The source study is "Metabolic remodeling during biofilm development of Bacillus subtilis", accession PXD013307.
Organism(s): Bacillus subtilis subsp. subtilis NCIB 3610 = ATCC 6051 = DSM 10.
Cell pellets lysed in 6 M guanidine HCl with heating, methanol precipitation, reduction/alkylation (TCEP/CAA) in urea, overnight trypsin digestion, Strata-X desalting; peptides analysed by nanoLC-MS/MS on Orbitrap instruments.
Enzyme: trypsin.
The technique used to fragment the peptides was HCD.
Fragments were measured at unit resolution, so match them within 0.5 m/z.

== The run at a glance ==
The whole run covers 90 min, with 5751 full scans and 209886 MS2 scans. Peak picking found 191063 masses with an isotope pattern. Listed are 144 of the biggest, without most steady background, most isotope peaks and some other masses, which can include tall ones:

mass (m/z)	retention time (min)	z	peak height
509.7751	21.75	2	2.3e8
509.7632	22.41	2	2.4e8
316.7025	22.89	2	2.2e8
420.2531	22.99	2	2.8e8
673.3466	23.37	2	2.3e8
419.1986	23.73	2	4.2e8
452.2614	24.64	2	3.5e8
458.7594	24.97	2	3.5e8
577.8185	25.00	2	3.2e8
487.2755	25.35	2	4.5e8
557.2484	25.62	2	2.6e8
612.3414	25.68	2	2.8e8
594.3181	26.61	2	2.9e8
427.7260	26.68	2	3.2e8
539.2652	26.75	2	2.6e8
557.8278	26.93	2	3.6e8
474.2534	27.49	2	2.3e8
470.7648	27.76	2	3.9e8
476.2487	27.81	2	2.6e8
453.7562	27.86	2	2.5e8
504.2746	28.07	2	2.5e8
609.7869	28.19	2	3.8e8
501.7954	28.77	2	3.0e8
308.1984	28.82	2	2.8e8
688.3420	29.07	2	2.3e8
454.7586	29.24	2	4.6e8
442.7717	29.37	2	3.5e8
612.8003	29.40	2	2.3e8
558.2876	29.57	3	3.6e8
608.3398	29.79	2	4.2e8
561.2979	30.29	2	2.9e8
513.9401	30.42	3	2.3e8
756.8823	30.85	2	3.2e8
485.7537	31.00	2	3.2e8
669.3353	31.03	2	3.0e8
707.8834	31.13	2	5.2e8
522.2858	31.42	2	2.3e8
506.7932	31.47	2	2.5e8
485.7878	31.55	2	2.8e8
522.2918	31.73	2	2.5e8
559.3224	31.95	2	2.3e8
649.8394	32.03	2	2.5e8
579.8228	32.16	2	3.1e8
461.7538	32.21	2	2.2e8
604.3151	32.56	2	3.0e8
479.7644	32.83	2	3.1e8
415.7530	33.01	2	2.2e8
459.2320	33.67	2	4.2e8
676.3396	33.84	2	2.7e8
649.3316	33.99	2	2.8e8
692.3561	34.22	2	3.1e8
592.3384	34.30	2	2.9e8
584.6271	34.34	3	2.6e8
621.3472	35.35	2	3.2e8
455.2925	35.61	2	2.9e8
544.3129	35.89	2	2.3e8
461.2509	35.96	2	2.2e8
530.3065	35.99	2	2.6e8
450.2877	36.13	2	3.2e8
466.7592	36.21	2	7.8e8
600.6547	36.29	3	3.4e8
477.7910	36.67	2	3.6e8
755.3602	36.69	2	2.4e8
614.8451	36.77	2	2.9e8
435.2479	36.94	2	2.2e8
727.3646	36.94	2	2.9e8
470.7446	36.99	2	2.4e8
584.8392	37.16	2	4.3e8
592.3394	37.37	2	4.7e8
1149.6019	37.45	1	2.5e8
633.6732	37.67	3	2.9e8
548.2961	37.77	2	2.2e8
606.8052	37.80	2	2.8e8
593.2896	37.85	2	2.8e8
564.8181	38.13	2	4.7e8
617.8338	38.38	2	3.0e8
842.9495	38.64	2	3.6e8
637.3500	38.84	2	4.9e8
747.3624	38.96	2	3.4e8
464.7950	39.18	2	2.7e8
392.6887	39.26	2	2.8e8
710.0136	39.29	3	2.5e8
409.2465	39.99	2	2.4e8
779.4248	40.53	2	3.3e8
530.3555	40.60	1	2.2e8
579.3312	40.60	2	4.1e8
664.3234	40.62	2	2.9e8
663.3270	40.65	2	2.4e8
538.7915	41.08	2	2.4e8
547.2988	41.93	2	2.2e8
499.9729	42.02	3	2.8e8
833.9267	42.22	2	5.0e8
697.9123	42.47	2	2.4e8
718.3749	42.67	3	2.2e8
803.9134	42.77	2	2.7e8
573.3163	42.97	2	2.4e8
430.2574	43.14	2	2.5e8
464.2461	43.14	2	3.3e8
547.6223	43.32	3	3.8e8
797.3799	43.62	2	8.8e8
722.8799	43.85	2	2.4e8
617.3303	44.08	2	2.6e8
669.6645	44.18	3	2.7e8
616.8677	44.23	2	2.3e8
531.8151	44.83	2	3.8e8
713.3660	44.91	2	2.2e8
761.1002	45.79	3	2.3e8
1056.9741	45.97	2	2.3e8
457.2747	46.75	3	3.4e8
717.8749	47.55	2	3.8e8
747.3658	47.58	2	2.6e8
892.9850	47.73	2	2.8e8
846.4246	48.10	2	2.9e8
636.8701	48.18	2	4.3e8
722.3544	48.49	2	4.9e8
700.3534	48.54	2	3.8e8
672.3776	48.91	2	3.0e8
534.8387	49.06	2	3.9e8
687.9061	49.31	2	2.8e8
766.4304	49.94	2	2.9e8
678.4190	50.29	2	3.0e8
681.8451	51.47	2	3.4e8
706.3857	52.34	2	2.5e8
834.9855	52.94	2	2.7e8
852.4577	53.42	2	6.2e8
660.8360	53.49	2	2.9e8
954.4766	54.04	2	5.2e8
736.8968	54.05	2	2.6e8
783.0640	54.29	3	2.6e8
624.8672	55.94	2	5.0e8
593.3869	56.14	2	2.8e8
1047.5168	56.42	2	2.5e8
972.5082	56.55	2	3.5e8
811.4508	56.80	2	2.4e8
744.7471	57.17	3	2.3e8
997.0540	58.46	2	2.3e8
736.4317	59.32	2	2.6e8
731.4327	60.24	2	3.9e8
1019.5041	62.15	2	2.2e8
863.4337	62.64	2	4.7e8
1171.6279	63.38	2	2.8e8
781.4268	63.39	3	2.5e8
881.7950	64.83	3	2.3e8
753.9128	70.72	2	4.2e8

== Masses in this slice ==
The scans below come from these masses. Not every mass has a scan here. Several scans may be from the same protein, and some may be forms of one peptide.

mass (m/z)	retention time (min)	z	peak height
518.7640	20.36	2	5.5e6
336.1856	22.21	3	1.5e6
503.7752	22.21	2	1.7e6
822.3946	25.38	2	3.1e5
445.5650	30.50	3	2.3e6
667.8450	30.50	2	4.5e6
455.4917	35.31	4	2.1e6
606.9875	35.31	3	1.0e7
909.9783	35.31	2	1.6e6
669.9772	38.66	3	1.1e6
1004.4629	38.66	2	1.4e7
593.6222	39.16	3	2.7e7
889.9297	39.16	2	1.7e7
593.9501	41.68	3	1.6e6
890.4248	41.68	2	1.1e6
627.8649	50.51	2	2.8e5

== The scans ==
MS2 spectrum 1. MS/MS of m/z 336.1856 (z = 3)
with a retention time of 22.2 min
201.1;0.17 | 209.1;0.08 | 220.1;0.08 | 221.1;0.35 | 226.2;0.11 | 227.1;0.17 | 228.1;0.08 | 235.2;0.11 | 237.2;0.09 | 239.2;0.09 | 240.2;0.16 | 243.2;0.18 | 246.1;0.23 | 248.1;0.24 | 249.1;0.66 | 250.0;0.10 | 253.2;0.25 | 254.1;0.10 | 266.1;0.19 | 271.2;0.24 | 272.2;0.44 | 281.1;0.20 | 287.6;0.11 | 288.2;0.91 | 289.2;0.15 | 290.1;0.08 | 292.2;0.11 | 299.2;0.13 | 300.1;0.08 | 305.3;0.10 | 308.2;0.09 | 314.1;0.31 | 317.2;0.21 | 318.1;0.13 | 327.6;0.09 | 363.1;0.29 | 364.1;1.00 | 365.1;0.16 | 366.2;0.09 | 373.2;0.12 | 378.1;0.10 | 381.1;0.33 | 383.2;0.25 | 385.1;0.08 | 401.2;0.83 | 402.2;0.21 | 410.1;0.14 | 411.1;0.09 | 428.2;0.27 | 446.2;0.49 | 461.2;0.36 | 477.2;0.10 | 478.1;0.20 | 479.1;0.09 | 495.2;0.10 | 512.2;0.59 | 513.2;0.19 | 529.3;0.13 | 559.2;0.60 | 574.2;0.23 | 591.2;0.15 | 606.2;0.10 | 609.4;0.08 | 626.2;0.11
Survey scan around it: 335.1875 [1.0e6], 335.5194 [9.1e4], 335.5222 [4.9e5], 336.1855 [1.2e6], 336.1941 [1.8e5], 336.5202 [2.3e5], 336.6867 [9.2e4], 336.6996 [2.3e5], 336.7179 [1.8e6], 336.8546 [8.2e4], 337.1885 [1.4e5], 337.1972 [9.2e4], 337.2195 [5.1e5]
Marked peaks:
ion	m/z
y(2)	288.2
y(3)	401.2
y(4)	529.3
y(5)	626.2
y(5)++	314.1
b(2)	266.1
b(3)	381.1
b(4)	478.1
b(5)	606.2
y(5)-NH3	609.4
y(3) 13C	402.2
Proposed peptide: QHDPQLLR, 95%
Protein: Cysteine--tRNA ligase (cysS, Q06752)

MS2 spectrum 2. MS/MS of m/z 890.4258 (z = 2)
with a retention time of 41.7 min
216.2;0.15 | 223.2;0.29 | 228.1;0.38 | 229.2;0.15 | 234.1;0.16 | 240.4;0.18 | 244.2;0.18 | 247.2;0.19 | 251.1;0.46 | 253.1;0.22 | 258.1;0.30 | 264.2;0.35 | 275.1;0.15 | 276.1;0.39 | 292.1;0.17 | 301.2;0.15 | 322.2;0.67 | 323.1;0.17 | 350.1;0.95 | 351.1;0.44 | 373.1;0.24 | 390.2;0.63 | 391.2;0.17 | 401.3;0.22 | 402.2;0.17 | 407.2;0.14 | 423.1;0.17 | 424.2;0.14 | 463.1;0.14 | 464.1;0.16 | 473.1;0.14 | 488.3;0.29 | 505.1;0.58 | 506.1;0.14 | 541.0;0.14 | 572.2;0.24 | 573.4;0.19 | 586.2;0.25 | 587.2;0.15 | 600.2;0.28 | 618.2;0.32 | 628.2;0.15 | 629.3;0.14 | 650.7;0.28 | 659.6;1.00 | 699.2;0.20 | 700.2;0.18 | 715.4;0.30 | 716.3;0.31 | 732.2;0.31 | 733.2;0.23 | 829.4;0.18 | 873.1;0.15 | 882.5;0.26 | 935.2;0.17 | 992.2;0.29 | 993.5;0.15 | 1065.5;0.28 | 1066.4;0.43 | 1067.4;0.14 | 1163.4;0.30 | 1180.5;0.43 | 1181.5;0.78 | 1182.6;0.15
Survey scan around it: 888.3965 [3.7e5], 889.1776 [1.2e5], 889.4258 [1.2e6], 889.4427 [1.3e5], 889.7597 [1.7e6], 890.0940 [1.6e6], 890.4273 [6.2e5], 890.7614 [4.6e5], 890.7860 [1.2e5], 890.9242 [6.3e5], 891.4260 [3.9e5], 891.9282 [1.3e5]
Marked peaks:
ion	m/z
y(2)	276.1
y(3)	390.2
y(4)	505.1
y(5)	618.2
y(6)	732.2
y(9)	1065.5
y(10)	1180.5
y(11)++	659.6
y(12)++	716.3
b(2)	350.1
b(3)	463.1
b(4)	600.2
b(5)	715.4
b(7)	935.2
y(2)-H2O	258.1
y(3)-NH3	373.1
a(2)	322.2
a(4)	572.2
y(3) 13C	391.2
y(4) 13C	506.1
Proposed peptide: YWLHN[+0.9840]GYINIDNEK, 95%
Protein: Cysteine--tRNA ligase (cysS, Q06752)

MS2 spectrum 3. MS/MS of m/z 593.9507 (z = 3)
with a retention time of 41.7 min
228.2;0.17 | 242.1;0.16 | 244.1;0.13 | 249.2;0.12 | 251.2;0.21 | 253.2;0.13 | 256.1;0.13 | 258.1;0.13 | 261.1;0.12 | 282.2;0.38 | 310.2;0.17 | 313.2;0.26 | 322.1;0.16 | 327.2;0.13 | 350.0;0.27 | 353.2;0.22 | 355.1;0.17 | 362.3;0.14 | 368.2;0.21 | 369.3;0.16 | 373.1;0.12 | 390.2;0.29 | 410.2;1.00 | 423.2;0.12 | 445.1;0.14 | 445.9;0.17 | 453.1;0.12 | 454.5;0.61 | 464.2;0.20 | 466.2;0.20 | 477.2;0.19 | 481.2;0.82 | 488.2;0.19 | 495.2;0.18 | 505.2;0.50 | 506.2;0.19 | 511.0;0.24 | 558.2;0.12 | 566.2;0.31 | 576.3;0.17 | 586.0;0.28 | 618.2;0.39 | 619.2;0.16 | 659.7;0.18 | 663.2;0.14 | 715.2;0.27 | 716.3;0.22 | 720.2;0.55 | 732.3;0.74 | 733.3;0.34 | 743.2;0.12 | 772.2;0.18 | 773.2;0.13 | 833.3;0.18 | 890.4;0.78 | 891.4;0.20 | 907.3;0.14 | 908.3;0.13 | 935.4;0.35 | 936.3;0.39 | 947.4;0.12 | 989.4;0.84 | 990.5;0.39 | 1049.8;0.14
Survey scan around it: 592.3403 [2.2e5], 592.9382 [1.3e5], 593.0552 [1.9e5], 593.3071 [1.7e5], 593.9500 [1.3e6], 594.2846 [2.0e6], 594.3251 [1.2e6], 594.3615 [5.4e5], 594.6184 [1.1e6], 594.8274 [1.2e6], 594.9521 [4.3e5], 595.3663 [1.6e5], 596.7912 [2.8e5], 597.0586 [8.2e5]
The same neutral mass as scan 2, in a different charge state and at about the same time. The peaks in common include scan 2's b(2), b(5), b(7), y(3), y(4), y(5), y(6) and y(11)++.
Marked peaks:
ion	m/z
y(3)	390.2
y(4)	505.2
y(4)++	253.2
y(5)	618.2
y(6)	732.3
y(7)++	423.2
y(11)++	659.7
b(2)	350.0
b(5)	715.2
b(6)	772.2
b(7)	935.4
y(3)-NH3	373.1
b(3)-H2O	445.1
a(2)	322.1
y(4) 13C	506.2
y(5) 13C	619.2
y(6) 13C	733.3
Proposed peptide: YWLHN[+0.9840]GYINIDNEK, 95%
Protein: Cysteine--tRNA ligase (cysS, Q06752)

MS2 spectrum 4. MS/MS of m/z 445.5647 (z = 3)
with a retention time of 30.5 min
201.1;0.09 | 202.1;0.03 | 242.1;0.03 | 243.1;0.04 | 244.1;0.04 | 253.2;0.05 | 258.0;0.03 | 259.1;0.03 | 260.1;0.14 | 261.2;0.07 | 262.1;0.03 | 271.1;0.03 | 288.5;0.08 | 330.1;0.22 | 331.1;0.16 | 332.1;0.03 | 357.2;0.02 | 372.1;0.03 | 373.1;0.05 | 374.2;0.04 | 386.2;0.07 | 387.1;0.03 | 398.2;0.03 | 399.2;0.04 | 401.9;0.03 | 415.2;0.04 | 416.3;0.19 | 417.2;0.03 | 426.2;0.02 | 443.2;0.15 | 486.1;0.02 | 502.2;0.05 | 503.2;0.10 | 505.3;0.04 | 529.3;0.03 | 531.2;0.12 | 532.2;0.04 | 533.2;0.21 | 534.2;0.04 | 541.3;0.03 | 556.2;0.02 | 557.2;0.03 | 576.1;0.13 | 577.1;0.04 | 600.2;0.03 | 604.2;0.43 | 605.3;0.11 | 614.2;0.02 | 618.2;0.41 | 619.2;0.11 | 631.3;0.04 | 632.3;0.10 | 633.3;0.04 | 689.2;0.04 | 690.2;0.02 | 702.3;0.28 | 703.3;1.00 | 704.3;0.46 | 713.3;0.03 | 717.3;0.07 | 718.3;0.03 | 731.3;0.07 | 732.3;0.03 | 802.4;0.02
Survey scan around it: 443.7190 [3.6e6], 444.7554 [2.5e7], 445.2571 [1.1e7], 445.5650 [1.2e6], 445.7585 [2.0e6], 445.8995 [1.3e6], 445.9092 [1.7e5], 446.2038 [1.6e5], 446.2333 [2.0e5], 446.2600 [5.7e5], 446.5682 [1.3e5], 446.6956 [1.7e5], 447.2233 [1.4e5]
Marked peaks:
ion	m/z
y(3)	416.3
y(4)	531.2
y(5)	618.2
y(6)	731.3
y(7)	802.4
b(2)	271.1
b(3)	386.2
b(4)	533.2
b(5)	604.2
b(6)	717.3
y(3)-NH3	399.2
a(2)	243.1
b(3) 13C	387.1
y(3) 13C	417.2
y(4) 13C	532.2
b(4) 13C	534.2
b(5) 13C	605.3
y(5) 13C	619.2
b(6) 13C	718.3
y(6) 13C	732.3
Proposed peptide: NRDFALSDQIR, 99%
Protein: Cysteine--tRNA ligase (cysS, Q06752)

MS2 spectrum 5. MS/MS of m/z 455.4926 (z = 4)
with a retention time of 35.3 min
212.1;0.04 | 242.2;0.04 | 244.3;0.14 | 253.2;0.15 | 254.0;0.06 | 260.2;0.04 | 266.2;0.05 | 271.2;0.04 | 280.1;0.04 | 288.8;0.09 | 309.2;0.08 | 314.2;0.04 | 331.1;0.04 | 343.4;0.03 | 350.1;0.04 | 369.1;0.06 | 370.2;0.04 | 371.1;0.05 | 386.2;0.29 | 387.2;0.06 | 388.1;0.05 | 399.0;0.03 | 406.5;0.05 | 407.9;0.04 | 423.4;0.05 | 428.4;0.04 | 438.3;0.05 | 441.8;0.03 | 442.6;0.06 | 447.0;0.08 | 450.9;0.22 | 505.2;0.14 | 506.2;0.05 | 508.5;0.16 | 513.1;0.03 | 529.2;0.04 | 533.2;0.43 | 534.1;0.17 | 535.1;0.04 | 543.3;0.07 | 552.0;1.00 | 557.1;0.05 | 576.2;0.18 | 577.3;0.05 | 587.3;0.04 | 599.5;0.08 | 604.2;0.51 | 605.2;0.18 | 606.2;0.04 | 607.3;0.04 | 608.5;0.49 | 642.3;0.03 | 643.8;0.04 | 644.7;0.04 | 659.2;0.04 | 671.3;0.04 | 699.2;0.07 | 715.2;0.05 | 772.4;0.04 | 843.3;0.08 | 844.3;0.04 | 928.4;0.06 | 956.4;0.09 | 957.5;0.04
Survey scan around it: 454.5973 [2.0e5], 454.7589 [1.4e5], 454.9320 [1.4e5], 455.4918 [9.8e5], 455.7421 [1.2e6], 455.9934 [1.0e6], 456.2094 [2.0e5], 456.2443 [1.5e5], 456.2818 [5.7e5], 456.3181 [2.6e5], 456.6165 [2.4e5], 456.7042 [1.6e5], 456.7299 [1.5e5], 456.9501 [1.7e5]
Compared with scan 4, the neutral mass is about 484.27 Da heavier. Recurring here: that scan's b(2), b(3), b(4) and b(5).
Marked peaks:
ion	m/z
y(2)	260.2
y(6)	772.4
y(8)++	508.5
y(9)++	552.0
y(10)++	608.5
y(11)++	643.8
b(2)	271.2
b(3)	386.2
b(4)	533.2
b(5)	604.2
y(10)-H2O++	599.5
b(2)-H2O	253.2
a(4)	505.2
a(5)	576.2
b(3) 13C	387.2
b(4) 13C	534.1
b(5) 13C	605.2
Proposed peptide: NRDFALSDQIRDQLK, 99%
Protein: Cysteine--tRNA ligase (cysS, Q06752)

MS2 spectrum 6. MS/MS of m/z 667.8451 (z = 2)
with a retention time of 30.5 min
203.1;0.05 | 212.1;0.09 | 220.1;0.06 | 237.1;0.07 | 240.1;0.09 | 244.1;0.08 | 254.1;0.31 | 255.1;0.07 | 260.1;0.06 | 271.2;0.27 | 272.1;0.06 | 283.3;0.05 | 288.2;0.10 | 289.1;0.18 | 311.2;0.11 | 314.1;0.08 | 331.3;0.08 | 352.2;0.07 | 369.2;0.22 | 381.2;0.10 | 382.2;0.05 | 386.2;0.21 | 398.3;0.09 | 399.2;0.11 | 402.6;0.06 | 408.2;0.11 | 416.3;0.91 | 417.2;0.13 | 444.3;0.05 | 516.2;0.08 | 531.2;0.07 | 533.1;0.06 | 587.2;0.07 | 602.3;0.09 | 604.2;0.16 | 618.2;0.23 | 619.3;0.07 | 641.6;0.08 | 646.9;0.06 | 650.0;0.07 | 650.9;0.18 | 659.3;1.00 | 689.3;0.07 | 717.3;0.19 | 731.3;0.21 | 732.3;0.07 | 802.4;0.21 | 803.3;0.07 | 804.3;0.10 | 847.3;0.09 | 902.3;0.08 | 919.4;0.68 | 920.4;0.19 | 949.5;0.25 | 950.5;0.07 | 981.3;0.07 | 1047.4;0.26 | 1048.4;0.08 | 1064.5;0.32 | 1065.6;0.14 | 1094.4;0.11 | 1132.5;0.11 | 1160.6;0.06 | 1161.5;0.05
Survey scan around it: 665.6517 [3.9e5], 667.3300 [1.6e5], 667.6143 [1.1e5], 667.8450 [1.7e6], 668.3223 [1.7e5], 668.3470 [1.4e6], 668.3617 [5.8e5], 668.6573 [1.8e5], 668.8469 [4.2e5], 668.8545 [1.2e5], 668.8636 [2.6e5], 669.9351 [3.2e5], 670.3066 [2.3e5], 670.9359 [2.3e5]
Same neutral mass as scan 4, at another charge and at about the same time. Recurring here: that scan's b(4), b(5), b(6), y(3), y(4), y(5), y(6) and y(7).
Marked peaks:
ion	m/z
y(2)	288.2
y(3)	416.3
y(4)	531.2
y(5)	618.2
y(6)	731.3
y(7)	802.4
y(8)	949.5
y(9)	1064.5
b(2)	271.2
b(3)	386.2
b(4)	533.1
b(5)	604.2
b(6)	717.3
b(7)	804.3
b(8)	919.4
b(9)	1047.4
b(10)	1160.6
y(3)-H2O	398.3
y(3)-NH3	399.2
b(2)-NH3	254.1
b(3)-NH3	369.2
b(4)-NH3	516.2
b(5)-NH3	587.2
b(8)-NH3	902.3
a(6)	689.3
y(3) 13C	417.2
y(5) 13C	619.3
y(6) 13C	732.3
y(7) 13C	803.3
b(8) 13C	920.4
y(8) 13C	950.5
b(9) 13C	1048.4
y(9) 13C	1065.6
b(10) 13C	1161.5
Proposed peptide: NRDFALSDQIR, 99%
Protein: Cysteine--tRNA ligase (cysS, Q06752)

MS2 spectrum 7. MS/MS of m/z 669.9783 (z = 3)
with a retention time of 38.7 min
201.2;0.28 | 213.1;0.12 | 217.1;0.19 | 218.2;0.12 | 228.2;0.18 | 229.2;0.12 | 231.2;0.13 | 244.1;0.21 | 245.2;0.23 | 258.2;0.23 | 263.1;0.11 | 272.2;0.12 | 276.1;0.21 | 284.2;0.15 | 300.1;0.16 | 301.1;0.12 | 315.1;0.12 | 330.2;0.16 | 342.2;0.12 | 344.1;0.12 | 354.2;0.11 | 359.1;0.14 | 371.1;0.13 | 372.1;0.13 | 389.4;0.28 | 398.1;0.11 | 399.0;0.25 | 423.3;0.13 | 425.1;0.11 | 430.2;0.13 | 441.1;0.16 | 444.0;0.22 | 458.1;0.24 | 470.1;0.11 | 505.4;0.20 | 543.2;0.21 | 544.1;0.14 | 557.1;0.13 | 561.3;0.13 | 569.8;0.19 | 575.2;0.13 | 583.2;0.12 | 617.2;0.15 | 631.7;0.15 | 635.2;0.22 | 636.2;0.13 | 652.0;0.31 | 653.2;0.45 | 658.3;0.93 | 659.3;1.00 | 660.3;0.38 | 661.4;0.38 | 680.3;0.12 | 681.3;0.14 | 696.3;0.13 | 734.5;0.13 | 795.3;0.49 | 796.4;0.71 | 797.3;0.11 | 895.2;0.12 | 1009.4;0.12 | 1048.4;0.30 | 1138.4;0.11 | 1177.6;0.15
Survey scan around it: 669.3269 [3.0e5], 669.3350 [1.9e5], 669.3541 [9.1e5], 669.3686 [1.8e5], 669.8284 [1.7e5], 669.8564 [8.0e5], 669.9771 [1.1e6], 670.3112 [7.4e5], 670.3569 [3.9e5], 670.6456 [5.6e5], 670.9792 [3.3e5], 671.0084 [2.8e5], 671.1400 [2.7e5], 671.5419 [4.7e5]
Marked peaks:
ion	m/z
y(2)	276.1
y(3)	389.4
y(4)	575.2
y(8)	1048.4
y(9)	1177.6
y(11)++	696.3
b(2)	228.2
b(3)	315.1
b(6)	617.2
b(12)++	653.2
y(2)-H2O	258.2
Proposed peptide: LNSSTNLTEDDDQWLEK, 99%
Protein: Cysteine--tRNA ligase (cysS, Q06752)

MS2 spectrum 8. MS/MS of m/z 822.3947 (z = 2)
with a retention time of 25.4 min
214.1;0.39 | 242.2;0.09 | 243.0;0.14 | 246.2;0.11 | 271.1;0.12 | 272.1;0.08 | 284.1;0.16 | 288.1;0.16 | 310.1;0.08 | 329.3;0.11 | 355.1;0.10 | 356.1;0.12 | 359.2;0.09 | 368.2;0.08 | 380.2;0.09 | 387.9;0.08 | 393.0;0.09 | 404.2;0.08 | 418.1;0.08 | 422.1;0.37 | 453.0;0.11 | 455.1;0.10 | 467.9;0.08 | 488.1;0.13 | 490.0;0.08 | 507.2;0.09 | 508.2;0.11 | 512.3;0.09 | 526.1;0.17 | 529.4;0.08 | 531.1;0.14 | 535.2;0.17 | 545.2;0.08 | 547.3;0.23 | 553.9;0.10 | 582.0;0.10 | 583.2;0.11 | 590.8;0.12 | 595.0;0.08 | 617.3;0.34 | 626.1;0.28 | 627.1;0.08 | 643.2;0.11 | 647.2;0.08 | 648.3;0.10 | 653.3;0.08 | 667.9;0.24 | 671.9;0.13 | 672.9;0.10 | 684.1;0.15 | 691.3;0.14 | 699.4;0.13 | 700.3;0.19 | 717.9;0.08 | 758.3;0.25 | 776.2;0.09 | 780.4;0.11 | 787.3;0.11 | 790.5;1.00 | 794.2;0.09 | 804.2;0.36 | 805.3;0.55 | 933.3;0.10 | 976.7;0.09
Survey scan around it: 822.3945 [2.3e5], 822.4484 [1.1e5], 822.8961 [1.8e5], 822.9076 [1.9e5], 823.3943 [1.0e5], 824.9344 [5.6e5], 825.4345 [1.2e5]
Marked peaks:
ion	m/z
y(2)	246.2
y(3)	393.0
b(2)	214.1
b(4)	368.2
b(6)	691.3
b(7)	804.2
b(8)	933.3
b(7)-NH3	787.3
a(5)	526.1
Proposed peptide: GRPGWHIEC[+57.0215]SAM[+15.9949]VK, 99%
Protein: Cysteine--tRNA ligase (cysS, Q06752)

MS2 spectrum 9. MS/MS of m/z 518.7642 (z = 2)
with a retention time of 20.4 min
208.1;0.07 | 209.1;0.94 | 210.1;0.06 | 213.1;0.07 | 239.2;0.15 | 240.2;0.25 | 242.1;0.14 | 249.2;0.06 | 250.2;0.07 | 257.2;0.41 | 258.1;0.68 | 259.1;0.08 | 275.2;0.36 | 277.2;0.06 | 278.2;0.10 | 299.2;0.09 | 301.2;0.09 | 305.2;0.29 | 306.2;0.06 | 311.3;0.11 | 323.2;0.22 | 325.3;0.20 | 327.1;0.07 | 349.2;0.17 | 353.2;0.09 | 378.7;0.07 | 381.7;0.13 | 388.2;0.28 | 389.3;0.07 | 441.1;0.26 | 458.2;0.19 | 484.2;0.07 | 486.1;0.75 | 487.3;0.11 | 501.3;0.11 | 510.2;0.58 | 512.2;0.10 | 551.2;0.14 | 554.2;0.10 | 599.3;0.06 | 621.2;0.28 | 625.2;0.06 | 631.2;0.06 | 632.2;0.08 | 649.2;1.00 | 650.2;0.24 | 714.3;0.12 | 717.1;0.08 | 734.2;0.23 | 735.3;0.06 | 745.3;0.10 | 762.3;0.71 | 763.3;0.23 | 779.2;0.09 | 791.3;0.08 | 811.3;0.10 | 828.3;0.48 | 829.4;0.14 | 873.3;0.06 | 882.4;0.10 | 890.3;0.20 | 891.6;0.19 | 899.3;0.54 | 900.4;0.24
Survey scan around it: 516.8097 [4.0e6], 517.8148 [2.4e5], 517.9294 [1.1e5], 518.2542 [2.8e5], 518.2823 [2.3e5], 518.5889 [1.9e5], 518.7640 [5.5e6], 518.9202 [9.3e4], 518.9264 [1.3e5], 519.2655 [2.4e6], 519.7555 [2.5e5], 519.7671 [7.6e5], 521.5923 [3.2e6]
Marked peaks:
ion	m/z
y(2)	275.2
y(3)	388.2
y(4)	551.2
y(5)	714.3
y(6)	828.3
y(7)	899.3
b(2)	209.1
b(3)	323.2
b(4)	486.1
b(5)	649.2
b(6)	762.3
b(7)	890.3
y(2)-H2O	257.2
y(2)-NH3	258.1
y(7)-NH3	882.4
b(5)-H2O	631.2
b(5)-NH3	632.2
b(6)-NH3	745.3
b(7)-NH3	873.3
a(4)	458.2
a(5)	621.2
y(3) 13C	389.3
b(4) 13C	487.3
b(5) 13C	650.2
b(6) 13C	763.3
y(6) 13C	829.4
y(7) 13C	900.4
Proposed peptide: HANYYLQK, 99%
Protein: Cysteine--tRNA ligase (cysS, Q06752)

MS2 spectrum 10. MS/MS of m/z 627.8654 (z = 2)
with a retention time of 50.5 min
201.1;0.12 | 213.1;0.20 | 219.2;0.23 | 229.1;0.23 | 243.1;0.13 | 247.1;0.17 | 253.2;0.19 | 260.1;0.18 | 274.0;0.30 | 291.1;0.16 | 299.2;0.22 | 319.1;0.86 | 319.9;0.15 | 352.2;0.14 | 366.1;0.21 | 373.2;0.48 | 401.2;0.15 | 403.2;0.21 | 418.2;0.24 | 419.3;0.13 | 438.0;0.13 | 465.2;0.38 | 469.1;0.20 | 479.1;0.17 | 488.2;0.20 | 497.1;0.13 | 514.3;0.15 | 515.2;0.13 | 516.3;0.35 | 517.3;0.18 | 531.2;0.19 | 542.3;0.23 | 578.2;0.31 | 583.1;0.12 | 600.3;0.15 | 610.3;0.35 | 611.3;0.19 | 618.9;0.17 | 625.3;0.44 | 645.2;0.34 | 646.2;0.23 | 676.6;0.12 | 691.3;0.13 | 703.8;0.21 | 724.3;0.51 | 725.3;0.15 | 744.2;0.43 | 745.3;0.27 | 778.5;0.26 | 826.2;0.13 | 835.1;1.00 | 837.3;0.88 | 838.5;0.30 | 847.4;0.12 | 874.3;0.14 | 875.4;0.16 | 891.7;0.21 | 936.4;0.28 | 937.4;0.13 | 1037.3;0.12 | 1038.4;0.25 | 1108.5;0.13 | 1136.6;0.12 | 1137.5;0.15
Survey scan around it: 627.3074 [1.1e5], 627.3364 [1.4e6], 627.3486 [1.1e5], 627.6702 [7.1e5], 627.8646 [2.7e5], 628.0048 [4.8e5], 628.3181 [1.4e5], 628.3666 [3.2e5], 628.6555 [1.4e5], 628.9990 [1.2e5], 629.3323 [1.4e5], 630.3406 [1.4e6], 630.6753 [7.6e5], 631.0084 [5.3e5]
Marked peaks:
ion	m/z
y(2)	260.1
y(3)	373.2
y(4)	488.2
y(5)	625.3
y(6)	724.3
y(7)	837.3
y(8)	936.4
y(9)++	542.3
b(3)	319.1
b(4)	418.2
b(5)	531.2
b(10)	1108.5
y(2)-NH3	243.1
b(4)-NH3	401.2
b(5)-NH3	514.3
a(3)	291.1
p-H2O++	618.9
y(6) 13C	725.3
y(7) 13C	838.5
y(8) 13C	937.4
Proposed peptide: GNFVLVHDIIK, 99%
Protein: Cysteine--tRNA ligase (cysS, Q06752)

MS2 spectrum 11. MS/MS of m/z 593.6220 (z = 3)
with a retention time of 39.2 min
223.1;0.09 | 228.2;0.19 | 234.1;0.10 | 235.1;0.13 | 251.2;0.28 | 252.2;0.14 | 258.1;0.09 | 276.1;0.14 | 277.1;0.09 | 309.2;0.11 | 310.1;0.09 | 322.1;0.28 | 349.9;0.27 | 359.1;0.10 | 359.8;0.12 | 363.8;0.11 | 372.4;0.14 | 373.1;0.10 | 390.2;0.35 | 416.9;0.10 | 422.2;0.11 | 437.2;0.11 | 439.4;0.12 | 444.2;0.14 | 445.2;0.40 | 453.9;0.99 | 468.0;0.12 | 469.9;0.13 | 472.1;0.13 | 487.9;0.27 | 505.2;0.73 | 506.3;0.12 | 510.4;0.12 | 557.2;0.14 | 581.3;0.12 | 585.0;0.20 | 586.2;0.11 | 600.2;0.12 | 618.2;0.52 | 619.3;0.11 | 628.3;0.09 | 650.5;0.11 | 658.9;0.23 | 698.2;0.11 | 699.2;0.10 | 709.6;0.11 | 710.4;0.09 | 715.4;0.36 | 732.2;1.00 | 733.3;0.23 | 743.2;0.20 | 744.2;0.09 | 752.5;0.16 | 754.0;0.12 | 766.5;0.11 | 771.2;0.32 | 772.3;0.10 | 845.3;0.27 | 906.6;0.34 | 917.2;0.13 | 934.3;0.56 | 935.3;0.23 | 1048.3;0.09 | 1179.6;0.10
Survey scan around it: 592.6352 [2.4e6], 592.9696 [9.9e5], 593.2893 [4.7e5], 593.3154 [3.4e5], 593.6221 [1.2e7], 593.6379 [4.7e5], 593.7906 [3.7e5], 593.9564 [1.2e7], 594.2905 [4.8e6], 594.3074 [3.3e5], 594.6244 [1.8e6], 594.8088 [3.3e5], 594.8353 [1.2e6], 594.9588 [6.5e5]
Against scan 3, this peptide measures about 0.99 Da lighter. The peaks in common include that scan's y(3), y(4), y(5) and y(6).
Marked peaks:
ion	m/z
y(2)	276.1
y(3)	390.2
y(4)	505.2
y(5)	618.2
y(6)	732.2
y(7)	845.3
y(11)++	658.9
y(12)++	715.4
b(4)	600.2
b(6)	771.2
b(7)	934.3
b(12)++	752.5
y(2)-H2O	258.1
b(3)-H2O	445.2
a(2)	322.1
b(9)++ or y(10)-H2O++	581.3
b(12)-H2O++ or a(6)	743.2
y(4) 13C	506.3
y(5) 13C	619.3
y(6) 13C	733.3
b(6) 13C	772.3
b(7) 13C	935.3
Proposed peptide: YWLHNGYINIDNEK, 99%
Protein: Cysteine--tRNA ligase (cysS, Q06752)

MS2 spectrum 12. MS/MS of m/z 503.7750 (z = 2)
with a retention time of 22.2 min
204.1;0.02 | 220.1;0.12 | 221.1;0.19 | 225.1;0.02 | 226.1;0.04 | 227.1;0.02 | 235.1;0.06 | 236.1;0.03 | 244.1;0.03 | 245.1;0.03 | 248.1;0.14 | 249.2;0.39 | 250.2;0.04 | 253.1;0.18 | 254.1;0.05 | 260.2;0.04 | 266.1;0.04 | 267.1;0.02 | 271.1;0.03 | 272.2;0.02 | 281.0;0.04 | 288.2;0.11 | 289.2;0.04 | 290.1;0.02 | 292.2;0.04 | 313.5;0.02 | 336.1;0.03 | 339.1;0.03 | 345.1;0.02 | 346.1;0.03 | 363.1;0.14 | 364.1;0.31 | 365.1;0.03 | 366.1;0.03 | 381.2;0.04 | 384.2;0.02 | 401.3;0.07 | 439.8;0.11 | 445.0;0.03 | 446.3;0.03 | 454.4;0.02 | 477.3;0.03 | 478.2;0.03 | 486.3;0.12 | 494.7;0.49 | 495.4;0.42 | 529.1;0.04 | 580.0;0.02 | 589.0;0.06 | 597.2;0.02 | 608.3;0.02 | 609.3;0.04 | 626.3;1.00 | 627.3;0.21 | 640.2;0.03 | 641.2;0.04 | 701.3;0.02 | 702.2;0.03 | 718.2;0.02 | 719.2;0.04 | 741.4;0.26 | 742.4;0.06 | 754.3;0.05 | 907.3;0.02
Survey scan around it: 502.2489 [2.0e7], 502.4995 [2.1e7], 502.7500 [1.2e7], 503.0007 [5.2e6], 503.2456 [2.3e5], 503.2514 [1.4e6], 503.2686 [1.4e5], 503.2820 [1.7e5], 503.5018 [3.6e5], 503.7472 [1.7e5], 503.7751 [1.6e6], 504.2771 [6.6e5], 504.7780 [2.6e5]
Same neutral mass as scan 1, at another charge and at about the same time. Shared peaks include scan 1's b(2), b(3), b(4), y(2), y(3) and y(5).
Marked peaks:
ion	m/z
y(2)	288.2
y(3)	401.3
y(5)	626.3
y(6)	741.4
y(7)++	439.8
b(2)	266.1
b(3)	381.2
b(4)	478.2
y(2)-NH3	271.1
y(3)-NH3	384.2
y(5)-NH3	609.3
b(2)-H2O	248.1
b(2)-NH3	249.2
b(3)-H2O	363.1
b(3)-NH3	364.1
b(6)-H2O	701.3
b(6)-NH3	702.2
p-H2O++	494.7
b(3)-NH3 13C	365.1
y(5) 13C	627.3
y(6) 13C	742.4
Proposed peptide: QHDPQLLR, 99%
Protein: Cysteine--tRNA ligase (cysS, Q06752)

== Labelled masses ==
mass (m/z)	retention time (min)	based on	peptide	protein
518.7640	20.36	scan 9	HANYYLQK	cysS
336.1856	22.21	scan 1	QHDPQLLR	cysS
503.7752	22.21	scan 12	QHDPQLLR	cysS
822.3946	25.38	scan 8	GRPGWHIEC[+57.0215]SAM[+15.9949]VK	cysS
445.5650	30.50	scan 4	NRDFALSDQIR	cysS
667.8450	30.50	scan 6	NRDFALSDQIR	cysS
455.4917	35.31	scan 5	NRDFALSDQIRDQLK	cysS
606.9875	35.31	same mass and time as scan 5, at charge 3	NRDFALSDQIRDQLK	cysS
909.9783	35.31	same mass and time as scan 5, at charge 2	NRDFALSDQIRDQLK	cysS
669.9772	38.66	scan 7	LNSSTNLTEDDDQWLEK	cysS
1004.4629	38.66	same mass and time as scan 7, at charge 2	LNSSTNLTEDDDQWLEK	cysS
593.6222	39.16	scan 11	YWLHNGYINIDNEK	cysS
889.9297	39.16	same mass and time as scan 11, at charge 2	YWLHNGYINIDNEK	cysS
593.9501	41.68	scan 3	YWLHN[+0.9840]GYINIDNEK	cysS
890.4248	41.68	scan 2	YWLHN[+0.9840]GYINIDNEK	cysS
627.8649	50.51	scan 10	GNFVLVHDIIK	cysS

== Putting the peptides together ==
- Scans 1, 2, 3, 4, 5, 6, 7, 8, 9, 10, 11 and 12: 8 peptides of Cysteine--tRNA ligase (cysS, Q06752). These scans cover residues 201-214, 253-266, 272-290, 330-346, 377-384 and 433-447 of its 466 residues.